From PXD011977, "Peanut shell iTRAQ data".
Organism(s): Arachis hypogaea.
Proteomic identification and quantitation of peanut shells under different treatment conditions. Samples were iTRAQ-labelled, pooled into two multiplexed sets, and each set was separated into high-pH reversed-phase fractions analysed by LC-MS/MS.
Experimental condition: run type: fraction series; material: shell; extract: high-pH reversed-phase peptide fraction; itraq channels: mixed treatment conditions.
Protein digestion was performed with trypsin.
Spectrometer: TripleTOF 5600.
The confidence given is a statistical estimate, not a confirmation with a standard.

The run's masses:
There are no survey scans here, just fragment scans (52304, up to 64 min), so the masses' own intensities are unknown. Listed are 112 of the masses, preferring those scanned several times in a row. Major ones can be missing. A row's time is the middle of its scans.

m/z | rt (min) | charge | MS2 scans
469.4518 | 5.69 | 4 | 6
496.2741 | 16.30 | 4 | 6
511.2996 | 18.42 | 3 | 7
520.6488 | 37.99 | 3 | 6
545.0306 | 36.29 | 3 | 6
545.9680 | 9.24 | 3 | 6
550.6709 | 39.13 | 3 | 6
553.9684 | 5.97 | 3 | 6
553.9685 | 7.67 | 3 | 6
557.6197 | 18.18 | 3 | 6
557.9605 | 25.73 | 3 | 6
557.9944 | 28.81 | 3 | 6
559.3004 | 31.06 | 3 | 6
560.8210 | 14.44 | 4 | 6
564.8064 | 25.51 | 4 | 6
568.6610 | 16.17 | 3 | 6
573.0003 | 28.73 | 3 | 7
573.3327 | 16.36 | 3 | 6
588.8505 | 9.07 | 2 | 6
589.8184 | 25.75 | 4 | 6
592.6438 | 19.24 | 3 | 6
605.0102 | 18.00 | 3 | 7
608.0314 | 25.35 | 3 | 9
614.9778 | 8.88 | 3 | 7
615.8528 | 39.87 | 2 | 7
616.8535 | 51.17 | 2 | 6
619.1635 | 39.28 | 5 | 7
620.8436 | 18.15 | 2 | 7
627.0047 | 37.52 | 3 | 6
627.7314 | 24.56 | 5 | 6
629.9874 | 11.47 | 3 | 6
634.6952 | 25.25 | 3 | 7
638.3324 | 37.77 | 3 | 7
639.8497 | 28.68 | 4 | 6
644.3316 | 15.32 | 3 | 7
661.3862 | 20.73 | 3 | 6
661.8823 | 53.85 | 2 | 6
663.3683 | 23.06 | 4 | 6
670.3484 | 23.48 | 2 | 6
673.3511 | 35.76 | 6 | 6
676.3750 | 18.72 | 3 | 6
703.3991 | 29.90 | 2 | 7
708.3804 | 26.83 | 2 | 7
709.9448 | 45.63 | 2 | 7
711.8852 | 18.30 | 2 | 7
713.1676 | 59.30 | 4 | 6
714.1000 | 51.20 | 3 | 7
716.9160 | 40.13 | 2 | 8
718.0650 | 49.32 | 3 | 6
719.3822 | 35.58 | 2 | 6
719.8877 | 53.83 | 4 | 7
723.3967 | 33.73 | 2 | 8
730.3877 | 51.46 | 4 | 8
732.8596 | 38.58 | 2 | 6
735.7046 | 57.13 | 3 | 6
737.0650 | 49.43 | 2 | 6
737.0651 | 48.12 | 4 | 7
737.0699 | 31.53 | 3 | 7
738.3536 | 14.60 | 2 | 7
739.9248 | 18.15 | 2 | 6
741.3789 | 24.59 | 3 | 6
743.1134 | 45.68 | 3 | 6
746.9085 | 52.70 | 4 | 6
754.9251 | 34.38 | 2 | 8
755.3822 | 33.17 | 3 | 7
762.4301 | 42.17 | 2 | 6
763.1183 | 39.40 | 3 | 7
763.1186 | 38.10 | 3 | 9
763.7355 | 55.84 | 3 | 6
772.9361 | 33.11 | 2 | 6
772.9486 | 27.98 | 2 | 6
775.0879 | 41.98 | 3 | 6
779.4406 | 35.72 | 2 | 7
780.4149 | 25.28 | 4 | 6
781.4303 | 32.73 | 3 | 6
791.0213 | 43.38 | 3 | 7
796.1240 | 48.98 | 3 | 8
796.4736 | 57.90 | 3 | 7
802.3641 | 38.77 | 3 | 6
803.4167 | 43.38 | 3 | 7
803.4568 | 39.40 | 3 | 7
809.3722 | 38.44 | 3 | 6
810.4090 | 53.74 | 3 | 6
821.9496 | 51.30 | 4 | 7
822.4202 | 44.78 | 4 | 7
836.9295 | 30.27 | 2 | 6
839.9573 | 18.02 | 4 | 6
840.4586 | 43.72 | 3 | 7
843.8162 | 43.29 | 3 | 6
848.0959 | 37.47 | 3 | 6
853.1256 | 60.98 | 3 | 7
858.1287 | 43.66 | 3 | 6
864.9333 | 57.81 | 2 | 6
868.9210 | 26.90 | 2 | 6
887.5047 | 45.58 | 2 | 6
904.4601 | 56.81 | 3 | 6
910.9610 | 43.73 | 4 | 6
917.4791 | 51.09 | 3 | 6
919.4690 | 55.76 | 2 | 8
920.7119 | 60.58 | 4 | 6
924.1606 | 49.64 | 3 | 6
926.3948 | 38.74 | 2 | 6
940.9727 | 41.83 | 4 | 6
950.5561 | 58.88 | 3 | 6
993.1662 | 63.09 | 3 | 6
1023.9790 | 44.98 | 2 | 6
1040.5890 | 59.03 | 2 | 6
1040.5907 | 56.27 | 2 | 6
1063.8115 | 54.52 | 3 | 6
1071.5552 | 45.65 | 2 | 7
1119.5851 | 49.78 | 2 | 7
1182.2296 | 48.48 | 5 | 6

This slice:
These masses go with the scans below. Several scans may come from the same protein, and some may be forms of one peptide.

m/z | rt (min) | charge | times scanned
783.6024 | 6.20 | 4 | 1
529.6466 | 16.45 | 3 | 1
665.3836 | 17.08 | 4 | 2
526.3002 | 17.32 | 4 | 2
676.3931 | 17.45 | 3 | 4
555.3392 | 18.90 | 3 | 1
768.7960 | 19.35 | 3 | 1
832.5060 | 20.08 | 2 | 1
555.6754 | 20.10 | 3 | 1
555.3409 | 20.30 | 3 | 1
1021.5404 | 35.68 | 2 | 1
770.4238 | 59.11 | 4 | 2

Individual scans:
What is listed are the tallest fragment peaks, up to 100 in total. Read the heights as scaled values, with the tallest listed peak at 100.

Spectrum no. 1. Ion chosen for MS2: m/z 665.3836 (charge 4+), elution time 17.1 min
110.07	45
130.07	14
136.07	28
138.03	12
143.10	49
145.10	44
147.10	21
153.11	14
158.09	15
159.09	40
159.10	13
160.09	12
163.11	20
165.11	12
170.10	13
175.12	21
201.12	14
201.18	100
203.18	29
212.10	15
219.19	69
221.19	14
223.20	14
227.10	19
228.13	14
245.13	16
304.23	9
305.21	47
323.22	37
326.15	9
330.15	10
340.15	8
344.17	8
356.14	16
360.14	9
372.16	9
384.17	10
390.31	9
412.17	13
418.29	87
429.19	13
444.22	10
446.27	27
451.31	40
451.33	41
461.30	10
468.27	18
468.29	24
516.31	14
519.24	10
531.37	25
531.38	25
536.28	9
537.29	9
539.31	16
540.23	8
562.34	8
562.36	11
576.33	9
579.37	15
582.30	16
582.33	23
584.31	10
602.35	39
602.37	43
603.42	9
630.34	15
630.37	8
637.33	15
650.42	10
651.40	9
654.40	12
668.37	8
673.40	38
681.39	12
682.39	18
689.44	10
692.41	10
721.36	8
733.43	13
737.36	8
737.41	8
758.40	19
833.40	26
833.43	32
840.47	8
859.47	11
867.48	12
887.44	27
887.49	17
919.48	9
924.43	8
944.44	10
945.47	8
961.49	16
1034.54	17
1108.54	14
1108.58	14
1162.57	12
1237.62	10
Proposed sequence: [iTRAQ8plex]-IIASSSGAMK[iTRAQ8plex]PEEVAQK[iTRAQ8plex]
Conf.: fairly confident, 90%
Source protein: 3-dehydrosphinganine reductase (Ahy_B04g069407, A0A444ZCQ9)
Peak identities: 390.31 (a1), 418.29 (b1), 451.33 (y1), 531.38 (b2), 562.36 (y2-NH3), 579.37 (y2), 650.42 (y3), 689.44 (b4)

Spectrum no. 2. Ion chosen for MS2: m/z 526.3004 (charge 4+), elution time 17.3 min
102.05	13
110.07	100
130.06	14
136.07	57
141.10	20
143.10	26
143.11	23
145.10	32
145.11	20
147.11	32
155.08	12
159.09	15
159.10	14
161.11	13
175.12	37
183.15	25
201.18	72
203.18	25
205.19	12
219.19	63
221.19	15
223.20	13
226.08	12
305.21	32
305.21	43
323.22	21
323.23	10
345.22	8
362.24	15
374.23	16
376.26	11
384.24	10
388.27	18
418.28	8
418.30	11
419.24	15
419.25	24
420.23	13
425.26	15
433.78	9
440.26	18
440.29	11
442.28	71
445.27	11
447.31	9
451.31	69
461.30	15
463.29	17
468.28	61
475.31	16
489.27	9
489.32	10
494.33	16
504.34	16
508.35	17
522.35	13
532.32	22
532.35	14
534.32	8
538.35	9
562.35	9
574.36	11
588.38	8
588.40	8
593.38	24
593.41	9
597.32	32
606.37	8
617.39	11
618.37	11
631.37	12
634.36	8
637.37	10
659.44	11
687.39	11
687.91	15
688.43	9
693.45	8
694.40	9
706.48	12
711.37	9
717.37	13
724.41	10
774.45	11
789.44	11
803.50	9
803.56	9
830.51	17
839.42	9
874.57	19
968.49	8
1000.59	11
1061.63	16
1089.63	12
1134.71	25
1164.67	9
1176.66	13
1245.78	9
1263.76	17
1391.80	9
Proposed sequence: [iTRAQ8plex]-YENQEFLK[iTRAQ8plex]PGLR
Conf.: confident, 99%
Source protein: ADP-ribosylation factor GTPase-activating protein (Ahy_Scaffold6g107844, A0A444WNZ6)
Peak identities: 102.05 (immonium E), 136.07 (immonium Y), 175.12 (y1), 305.21 (whole tag), 345.22 (y3), 425.26 (y4-NH3), 442.28 (y4), 468.28 (b1), 494.33 (y6^2), 597.32 (b2), 687.91 (y9-NH3^2), 711.37 (b3), 839.42 (b4), 874.57 (y5), 1134.71 (y7), 1245.78 (y8-H2O), 1263.76 (y8), 1391.80 (y9)

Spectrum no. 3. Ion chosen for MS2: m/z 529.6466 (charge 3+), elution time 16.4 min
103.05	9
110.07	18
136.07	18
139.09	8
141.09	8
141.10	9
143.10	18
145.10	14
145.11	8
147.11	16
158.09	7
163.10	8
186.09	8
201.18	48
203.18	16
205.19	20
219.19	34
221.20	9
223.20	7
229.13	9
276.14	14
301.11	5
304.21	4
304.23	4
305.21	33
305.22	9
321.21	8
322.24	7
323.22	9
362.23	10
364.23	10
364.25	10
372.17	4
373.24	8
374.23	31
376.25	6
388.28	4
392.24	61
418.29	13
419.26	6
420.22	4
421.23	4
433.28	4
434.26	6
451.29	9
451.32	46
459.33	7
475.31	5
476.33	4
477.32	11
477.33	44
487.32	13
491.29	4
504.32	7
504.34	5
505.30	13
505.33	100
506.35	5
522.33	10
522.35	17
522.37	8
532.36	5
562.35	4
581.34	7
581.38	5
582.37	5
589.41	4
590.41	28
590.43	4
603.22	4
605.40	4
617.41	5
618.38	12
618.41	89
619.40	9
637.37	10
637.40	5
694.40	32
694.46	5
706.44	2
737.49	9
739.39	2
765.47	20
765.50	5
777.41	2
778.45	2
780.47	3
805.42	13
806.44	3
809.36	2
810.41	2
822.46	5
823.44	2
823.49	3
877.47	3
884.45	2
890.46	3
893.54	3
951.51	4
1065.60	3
Proposed sequence: [iTRAQ8plex]-SLIFQGDAK[iTRAQ8plex]
Conf.: confident, 99%
Source protein: Agglutinin (Ahy_B09g099017, A0A444XSM6)
Peak identities: 301.11 (QGD internal), 364.25 (a1), 392.24 (b1), 451.32 (y1), 477.33 (a2), 487.32 (b2-H2O), 504.34 (y2-H2O), 505.33 (b2), 522.35 (y2), 590.41 (a3), 618.41 (b3), 637.37 (y3), 694.40 (y4), 765.47 (b4), 805.42 (y5-NH3), 822.46 (y5), 893.54 (b5), 951.51 (y6-H2O), 1065.60 (b7)

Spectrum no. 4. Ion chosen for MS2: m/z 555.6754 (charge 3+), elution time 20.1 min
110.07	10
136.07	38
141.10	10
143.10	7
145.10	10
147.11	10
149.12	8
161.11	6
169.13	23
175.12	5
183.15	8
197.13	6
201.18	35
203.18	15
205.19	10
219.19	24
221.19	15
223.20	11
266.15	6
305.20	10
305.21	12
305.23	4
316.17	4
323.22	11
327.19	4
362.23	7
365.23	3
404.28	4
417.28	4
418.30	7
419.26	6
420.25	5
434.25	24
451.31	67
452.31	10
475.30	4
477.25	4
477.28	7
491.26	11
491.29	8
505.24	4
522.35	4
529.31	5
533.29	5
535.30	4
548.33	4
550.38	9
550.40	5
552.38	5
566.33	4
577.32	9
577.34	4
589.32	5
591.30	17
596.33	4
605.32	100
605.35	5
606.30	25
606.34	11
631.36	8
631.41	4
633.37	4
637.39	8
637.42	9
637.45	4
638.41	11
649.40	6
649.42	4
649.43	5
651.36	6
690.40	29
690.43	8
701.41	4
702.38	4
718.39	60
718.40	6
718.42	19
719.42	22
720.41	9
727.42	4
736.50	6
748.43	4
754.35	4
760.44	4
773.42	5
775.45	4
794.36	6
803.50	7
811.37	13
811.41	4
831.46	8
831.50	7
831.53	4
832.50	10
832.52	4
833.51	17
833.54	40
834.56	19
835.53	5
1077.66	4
Proposed sequence: [iTRAQ8plex]-EGNLIPVSVK[iTRAQ8plex] picked at isotope +1
Conf.: confident, 99%
Source protein: Protein groES (Ahy_A10g047357, A0A445B2D9)
Peak identities: 417.28 (y5^2), 434.25 (b1), 451.31 (y1), 491.29 (b2), 550.38 (y2), 577.32 (a3), 605.32 (b3), 637.42 (y3), 690.40 (a4), 718.40 (b4), 736.50 (y4), 803.50 (a5), 831.50 (b5), 832.50 (b5+i), 833.54 (y5)

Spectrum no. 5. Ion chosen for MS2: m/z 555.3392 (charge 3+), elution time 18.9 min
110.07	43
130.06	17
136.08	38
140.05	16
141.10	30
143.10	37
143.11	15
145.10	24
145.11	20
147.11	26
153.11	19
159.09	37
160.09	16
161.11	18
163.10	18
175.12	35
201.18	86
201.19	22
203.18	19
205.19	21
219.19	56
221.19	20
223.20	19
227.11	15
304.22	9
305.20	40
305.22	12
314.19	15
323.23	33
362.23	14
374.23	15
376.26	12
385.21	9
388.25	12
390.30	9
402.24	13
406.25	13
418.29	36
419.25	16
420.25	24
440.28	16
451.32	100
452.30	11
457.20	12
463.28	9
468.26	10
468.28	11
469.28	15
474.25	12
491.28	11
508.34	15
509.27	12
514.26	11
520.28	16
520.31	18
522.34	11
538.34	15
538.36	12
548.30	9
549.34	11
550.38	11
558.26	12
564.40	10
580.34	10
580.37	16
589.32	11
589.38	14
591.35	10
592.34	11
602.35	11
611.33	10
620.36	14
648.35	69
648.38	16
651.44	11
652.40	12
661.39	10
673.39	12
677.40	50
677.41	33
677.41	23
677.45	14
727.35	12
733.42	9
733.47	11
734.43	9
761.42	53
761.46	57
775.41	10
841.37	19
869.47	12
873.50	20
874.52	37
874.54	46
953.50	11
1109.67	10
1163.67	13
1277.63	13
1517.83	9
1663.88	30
Proposed sequence: [iTRAQ8plex]-TNAGILLPEK[iTRAQ8plex]
Conf.: confident, 99%
Source protein: Protein groES (Ahy_A10g047357, A0A445B2D9)
Peak identities: 451.32 (y1), 452.30 (y5^2), 520.31 (b2), 549.34 (parent-H2O^3), 580.37 (y2), 591.35 (b3), 648.35 (b4), 677.41 (y3), 761.46 (b5), 874.54 (b6)

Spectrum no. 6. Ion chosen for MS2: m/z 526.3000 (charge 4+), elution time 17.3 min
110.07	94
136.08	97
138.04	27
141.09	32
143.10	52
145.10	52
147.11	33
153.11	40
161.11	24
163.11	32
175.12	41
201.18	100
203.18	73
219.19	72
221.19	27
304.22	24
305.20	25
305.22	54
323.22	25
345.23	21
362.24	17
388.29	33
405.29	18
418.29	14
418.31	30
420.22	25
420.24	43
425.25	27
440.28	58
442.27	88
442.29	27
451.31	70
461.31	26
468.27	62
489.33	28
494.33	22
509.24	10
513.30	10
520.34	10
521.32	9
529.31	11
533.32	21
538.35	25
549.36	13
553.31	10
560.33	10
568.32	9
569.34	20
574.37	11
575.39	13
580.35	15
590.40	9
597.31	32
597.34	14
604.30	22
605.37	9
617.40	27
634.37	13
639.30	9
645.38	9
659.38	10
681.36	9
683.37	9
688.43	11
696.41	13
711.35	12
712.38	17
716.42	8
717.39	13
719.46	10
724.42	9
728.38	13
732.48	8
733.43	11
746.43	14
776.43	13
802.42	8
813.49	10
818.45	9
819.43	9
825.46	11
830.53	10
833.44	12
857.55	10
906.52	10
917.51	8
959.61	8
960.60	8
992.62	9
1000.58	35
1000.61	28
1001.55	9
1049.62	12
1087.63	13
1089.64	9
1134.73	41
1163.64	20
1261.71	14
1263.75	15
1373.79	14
The same precursor as scan 2 and at about the same time. Shared peaks include scan 2's b1, b2, y1, y3, y4, y6^2, y7 and y8.
Proposed sequence: [iTRAQ8plex]-YENQEFLK[iTRAQ8plex]PGLR
Conf.: confident, 99%
Source protein: ADP-ribosylation factor GTPase-activating protein (Ahy_Scaffold6g107844, A0A444WNZ6)
Peak identities: 136.08 (immonium Y), 175.12 (y1), 345.23 (y3), 425.25 (y4-NH3), 440.28 (a1), 442.27 (y4), 468.27 (b1), 494.33 (y6^2), 597.31 (b2), 683.37 (a3), 696.41 (y9^2), 711.35 (b3), 857.55 (y5-NH3), 1134.73 (y7), 1263.75 (y8), 1373.79 (y9-H2O)

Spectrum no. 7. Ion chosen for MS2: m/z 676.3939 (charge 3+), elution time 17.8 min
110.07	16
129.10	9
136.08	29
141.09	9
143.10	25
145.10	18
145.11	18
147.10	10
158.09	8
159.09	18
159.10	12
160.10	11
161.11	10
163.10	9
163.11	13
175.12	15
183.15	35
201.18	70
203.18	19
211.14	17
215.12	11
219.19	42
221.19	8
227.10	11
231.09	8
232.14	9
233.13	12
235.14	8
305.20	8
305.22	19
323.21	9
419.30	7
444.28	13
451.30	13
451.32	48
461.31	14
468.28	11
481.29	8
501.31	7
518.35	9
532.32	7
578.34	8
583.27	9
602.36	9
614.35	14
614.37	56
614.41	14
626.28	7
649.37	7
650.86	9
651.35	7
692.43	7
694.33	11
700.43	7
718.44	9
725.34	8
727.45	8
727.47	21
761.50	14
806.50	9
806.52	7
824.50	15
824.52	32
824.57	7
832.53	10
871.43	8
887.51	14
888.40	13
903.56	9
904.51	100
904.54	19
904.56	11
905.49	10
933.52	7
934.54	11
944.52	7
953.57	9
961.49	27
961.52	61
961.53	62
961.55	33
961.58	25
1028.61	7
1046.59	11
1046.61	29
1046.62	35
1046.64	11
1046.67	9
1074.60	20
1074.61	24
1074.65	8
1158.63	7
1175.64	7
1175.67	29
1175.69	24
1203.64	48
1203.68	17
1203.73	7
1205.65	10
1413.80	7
Proposed sequence: [iTRAQ8plex]-RGLSADGIEPLYK[iTRAQ8plex]
Conf.: confident, 99%
Source protein: Large ribosomal subunit protein uL18 C-terminal eukaryotes domain-containing protein (Ahy_A09g046215, A0A445BP56)
Peak identities: 136.08 (immonium Y), 451.32 (y1), 461.31 (b1), 468.28 (y5-H2O^2), 501.31 (b2-NH3), 614.37 (y2), 650.86 (b10^2), 700.43 (b4-H2O), 718.44 (b4), 727.47 (y3), 824.52 (y4), 904.51 (b6), 944.52 (b7-NH3), 953.57 (y5), 961.53 (b7), 1046.62 (a8), 1074.61 (b8), 1175.67 (a9), 1203.68 (b9), 1413.80 (b11)

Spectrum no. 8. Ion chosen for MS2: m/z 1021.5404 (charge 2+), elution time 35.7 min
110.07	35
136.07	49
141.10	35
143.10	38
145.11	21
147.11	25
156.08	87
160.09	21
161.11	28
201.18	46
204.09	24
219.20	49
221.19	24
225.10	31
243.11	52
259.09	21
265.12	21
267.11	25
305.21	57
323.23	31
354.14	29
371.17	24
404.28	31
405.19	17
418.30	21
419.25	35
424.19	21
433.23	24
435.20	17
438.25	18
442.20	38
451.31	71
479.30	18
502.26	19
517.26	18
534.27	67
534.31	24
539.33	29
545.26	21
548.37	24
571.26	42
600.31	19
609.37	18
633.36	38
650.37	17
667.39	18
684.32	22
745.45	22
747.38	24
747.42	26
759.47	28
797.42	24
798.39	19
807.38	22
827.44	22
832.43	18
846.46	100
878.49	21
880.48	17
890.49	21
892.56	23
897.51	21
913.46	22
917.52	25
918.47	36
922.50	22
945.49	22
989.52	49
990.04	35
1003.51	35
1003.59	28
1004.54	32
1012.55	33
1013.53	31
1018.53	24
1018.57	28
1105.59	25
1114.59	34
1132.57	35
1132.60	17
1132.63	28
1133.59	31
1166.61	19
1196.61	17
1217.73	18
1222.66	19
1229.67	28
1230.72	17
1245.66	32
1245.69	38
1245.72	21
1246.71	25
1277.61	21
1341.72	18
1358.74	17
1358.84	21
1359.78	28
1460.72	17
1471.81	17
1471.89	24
Proposed sequence: [iTRAQ8plex]-NDVNVATNILLEAQSH
Conf.: confident, 99%
Source protein: UBA domain-containing protein (Ahy_A10g047365, A0A445B2H9)
Peak identities: 110.07 (immonium H), 156.08 (y1), 225.10 (y2-H2O), 243.11 (y2), 305.21 (whole tag), 354.14 (y3-NH3), 371.17 (y3), 419.25 (b1), 424.19 (y4-H2O), 442.20 (y4), 517.26 (b2-NH3), 534.27 (b2), 571.26 (y5), 684.32 (y6), 747.38 (b4), 797.42 (y7), 846.46 (b5), 1012.55 (parent-H2O^2), 1018.53 (b7), 1114.59 (b8-H2O), 1132.60 (b8), 1196.61 (y11), 1245.69 (b9), 1341.72 (b10-NH3), 1358.74 (b10), 1471.81 (b11)

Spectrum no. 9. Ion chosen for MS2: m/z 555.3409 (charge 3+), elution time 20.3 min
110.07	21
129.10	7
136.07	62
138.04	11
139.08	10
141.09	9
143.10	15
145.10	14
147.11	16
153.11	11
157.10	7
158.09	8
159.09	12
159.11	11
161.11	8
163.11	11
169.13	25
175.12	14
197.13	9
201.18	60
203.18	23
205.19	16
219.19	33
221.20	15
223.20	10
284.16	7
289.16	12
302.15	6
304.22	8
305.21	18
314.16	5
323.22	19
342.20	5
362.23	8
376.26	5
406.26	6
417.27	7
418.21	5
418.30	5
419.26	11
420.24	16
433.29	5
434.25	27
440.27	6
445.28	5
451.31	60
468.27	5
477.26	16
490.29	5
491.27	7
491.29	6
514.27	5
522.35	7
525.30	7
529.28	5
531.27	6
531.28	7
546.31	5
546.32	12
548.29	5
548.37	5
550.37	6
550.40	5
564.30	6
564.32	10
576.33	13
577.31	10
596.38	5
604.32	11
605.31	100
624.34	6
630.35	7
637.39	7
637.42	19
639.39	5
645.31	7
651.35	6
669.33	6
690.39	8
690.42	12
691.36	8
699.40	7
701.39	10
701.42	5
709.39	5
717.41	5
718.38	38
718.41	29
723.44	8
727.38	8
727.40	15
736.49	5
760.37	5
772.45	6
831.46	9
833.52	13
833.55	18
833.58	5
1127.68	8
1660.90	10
Proposed sequence: [iTRAQ8plex]-EGNLIPVSVK[iTRAQ8plex]
Conf.: confident, 99%
Source protein: Protein groES (Ahy_A10g047357, A0A445B2D9)
Peak identities: 284.16 (PVS internal), 406.26 (a1), 417.27 (y5^2), 434.25 (b1), 451.31 (y1), 491.27 (b2), 605.31 (b3), 637.42 (y3), 701.39 (b4-NH3), 718.41 (b4), 736.49 (y4), 833.55 (y5)

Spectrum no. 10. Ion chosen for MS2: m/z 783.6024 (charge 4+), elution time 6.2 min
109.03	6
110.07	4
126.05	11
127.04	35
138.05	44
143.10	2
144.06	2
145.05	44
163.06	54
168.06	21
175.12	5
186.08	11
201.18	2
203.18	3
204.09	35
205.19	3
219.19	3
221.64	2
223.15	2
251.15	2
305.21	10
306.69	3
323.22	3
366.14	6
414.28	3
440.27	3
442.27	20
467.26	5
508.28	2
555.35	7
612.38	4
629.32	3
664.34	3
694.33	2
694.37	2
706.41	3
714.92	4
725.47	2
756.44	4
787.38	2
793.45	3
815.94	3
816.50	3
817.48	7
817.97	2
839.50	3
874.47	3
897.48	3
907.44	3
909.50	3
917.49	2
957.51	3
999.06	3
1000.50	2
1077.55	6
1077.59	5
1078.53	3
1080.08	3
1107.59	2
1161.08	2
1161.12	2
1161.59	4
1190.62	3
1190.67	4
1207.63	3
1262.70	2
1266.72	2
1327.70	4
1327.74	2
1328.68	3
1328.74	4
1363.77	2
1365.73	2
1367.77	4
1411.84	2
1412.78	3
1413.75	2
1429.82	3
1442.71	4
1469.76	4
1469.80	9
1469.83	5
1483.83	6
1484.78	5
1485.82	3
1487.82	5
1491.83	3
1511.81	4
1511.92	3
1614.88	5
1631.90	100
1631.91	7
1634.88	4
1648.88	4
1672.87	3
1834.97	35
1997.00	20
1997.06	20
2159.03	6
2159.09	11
Proposed sequence: [iTRAQ8plex]-HIGINVN[Glycan:HexNAc2Hex8]TTR
Conf.: fairly confident, 90%
Source protein: Agglutinin (Ahy_B09g099017, A0A444XSM6)
Peak identities: 110.07 (immonium H), 138.05 (ox HexNAc fragment), 168.06 (ox HexNAc-2H2O), 175.12 (y1), 186.08 (ox HexNAc-H2O), 204.09 (ox HexNAc), 221.64 (b1^2), 305.21 (whole tag), 306.69 (b3^2), 366.14 (ox HexHexNAc), 414.28 (a1), 442.27 (b1), 555.35 (b2), 612.38 (b3), 714.92 (Y0^2), 725.47 (b4), 839.50 (b5), 874.47 (y8), 1161.08 (Y5^2), 1161.59 (Y5^2+i), 1631.90 (Y1), 1834.97 (Y2), 1997.06 (Y3), 2159.09 (Y4)

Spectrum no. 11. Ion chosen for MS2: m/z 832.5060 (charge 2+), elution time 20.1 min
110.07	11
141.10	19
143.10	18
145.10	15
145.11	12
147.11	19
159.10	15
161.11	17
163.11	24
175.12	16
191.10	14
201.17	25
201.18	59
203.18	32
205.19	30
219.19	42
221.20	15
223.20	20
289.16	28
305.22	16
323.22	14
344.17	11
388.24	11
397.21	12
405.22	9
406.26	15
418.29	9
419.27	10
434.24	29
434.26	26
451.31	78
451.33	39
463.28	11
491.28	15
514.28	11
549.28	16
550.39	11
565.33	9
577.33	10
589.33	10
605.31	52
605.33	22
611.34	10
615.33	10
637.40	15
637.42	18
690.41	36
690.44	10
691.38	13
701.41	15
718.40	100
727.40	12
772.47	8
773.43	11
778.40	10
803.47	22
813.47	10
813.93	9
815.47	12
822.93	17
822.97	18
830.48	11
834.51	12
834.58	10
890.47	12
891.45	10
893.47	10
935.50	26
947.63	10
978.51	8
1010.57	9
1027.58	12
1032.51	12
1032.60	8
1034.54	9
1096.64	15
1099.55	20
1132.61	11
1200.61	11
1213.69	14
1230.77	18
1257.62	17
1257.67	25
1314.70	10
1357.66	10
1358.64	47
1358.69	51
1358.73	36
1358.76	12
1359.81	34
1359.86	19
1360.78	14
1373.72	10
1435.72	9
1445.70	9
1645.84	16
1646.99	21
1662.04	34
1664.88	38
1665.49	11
The same neutral mass as scan 9, in a different charge state and at about the same time. Recurring here: scan 9's b1, b4, y1 and y3.
Proposed sequence: [iTRAQ8plex]-EGNLIPVSVK[iTRAQ8plex]
Conf.: confident, 99%
Source protein: Protein groES (Ahy_A10g047357, A0A445B2D9)
Peak identities: 305.22 (whole tag), 406.26 (a1), 434.26 (b1), 451.31 (y1), 463.28 (a2), 491.28 (b2), 550.39 (y2), 577.33 (a3), 637.42 (y3), 690.41 (a4), 718.40 (b4), 813.47 (b5-H2O), 1010.57 (b7-NH3), 1096.64 (b8-H2O), 1213.69 (b9), 1230.77 (y9)

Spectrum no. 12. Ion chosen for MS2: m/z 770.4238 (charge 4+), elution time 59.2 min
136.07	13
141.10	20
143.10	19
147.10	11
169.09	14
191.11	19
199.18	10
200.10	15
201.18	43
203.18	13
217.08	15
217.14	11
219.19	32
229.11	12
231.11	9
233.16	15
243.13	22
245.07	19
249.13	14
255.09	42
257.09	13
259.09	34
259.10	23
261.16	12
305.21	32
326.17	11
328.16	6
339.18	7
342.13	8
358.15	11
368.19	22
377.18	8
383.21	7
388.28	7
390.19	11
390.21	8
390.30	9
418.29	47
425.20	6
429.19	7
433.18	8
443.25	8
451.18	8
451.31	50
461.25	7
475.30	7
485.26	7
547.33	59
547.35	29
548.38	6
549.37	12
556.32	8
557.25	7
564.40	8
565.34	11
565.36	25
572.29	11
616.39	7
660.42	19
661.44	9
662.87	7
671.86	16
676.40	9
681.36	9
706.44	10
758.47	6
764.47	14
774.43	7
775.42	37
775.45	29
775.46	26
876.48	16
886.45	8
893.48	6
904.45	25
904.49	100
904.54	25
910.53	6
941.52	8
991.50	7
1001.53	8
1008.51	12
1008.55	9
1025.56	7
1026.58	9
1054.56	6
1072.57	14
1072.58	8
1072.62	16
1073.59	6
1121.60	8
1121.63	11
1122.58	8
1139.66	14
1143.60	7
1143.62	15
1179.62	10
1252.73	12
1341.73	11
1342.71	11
Proposed sequence: no reliable match

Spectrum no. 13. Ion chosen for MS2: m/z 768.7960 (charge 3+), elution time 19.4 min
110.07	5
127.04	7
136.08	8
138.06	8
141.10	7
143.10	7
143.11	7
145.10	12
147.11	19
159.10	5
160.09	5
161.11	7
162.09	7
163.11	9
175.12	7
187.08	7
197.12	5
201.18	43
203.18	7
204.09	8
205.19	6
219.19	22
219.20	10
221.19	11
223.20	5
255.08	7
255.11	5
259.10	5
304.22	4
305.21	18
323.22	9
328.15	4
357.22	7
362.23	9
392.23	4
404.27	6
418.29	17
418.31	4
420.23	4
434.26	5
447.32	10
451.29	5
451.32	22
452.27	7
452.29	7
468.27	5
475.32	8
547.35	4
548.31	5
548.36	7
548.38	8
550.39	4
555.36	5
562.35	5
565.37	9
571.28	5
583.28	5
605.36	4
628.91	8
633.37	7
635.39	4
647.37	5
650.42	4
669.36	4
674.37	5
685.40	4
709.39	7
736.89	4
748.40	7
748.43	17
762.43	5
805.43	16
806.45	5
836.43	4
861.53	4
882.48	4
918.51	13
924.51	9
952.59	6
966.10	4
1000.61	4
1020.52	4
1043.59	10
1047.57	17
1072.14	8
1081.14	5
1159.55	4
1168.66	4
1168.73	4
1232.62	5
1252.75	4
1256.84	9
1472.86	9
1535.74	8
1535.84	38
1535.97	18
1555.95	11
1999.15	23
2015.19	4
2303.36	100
Proposed sequence: [iTRAQ8plex]-GLSADGIEPLYK[iTRAQ8plex]K[iTRAQ8plex] picked at isotope +1
Conf.: leaning, 80%
Source protein: Large ribosomal subunit protein uL18 C-terminal eukaryotes domain-containing protein (Ahy_A09g046215, A0A445BP56), if the peptide is right
Peak identities: 136.08 (immonium Y), 362.23 (b1), 447.32 (a2), 451.32 (y1), 475.32 (b2), 562.35 (b3), 628.91 (y5^2), 805.43 (b6), 918.51 (b7), 1047.57 (b8), 1256.84 (y5), 1555.95 (y8), 2303.36 (parent)

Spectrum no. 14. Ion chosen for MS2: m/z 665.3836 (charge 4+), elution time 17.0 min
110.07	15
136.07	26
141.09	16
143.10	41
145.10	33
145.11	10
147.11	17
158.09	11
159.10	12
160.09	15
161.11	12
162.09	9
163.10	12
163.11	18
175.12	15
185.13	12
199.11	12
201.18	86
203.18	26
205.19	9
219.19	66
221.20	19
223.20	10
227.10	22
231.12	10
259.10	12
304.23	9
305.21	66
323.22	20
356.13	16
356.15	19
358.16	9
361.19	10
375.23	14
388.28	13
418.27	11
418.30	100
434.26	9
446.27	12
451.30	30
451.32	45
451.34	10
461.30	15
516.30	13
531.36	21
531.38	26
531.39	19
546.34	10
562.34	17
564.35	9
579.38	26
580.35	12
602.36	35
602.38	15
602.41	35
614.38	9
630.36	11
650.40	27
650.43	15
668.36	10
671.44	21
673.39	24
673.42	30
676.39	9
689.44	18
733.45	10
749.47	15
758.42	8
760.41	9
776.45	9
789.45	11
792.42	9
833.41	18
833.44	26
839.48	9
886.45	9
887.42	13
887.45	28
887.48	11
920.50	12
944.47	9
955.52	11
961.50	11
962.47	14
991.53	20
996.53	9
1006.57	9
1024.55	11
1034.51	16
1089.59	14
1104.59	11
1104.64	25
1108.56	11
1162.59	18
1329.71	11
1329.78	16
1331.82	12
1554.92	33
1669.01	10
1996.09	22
Same precursor as scan 1 and at about the same time. Recurring here: scan 1's b1, b2, b4, y1 and y2.
Proposed sequence: [iTRAQ8plex]-IIASSSGAMK[iTRAQ8plex]PEEVAQK[iTRAQ8plex]
Conf.: confident, 99%
Source protein: 3-dehydrosphinganine reductase (Ahy_B04g069407, A0A444ZCQ9)
Peak identities: 358.16 (EEV internal), 418.30 (b1), 451.32 (y1), 531.38 (b2), 562.34 (y2-NH3), 579.38 (y2), 602.41 (b3), 650.40 (y3), 671.44 (b4-H2O), 689.44 (b4), 955.52 (b13^2), 1104.59 (b9-H2O), 1104.64 (y7), 1554.92 (b10)

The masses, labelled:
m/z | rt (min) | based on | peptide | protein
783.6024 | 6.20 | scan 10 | [iTRAQ8plex]-HIGINVN[Glycan:HexNAc2Hex8]TTR | Agglutinin (A0A444XSM6)
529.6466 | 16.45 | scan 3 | [iTRAQ8plex]-SLIFQGDAK[iTRAQ8plex] | Agglutinin (A0A444XSM6)
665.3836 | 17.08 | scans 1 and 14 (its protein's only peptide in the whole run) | [iTRAQ8plex]-IIASSSGAMK[iTRAQ8plex]PEEVAQK[iTRAQ8plex] | 3-dehydrosphinganine reductase (A0A444ZCQ9) (rests on one peptide)
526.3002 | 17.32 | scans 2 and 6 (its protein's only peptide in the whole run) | [iTRAQ8plex]-YENQEFLK[iTRAQ8plex]PGLR | ADP-ribosylation factor GTPase-activating protein (A0A444WNZ6) (rests on one peptide)
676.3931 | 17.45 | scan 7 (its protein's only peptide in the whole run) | [iTRAQ8plex]-RGLSADGIEPLYK[iTRAQ8plex] | Large ribosomal subunit protein uL18 C-terminal eukaryotes domain-containing protein (A0A445BP56) (rests on one peptide)
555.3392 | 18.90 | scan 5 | [iTRAQ8plex]-TNAGILLPEK[iTRAQ8plex] | Protein groES (A0A445B2D9)
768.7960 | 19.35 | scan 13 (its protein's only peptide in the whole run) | [iTRAQ8plex]-GLSADGIEPLYK[iTRAQ8plex]K[iTRAQ8plex] picked at isotope +1 (uncertain) | Large ribosomal subunit protein uL18 C-terminal eukaryotes domain-containing protein (A0A445BP56), if the peptide is right (rests on one peptide)
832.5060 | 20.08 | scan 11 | [iTRAQ8plex]-EGNLIPVSVK[iTRAQ8plex] | Protein groES (A0A445B2D9)
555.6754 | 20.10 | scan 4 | [iTRAQ8plex]-EGNLIPVSVK[iTRAQ8plex] picked at isotope +1 | Protein groES (A0A445B2D9)
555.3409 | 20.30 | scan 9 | [iTRAQ8plex]-EGNLIPVSVK[iTRAQ8plex] | Protein groES (A0A445B2D9)
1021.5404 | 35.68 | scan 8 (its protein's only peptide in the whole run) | [iTRAQ8plex]-NDVNVATNILLEAQSH | UBA domain-containing protein (A0A445B2H9) (rests on one peptide)
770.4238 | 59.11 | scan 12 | no label | -

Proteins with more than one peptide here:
- Scans 3 and 10: 2 peptides of Agglutinin (Ahy_B09g099017, A0A444XSM6). These scans cover residues 44-52 and 182-191 of its 302 residues.
- Scans 4, 5, 9 and 11: 2 peptides of Protein groES (Ahy_A10g047357, A0A445B2D9). These scans cover residues 23-32 and 52-61 of its 97 residues.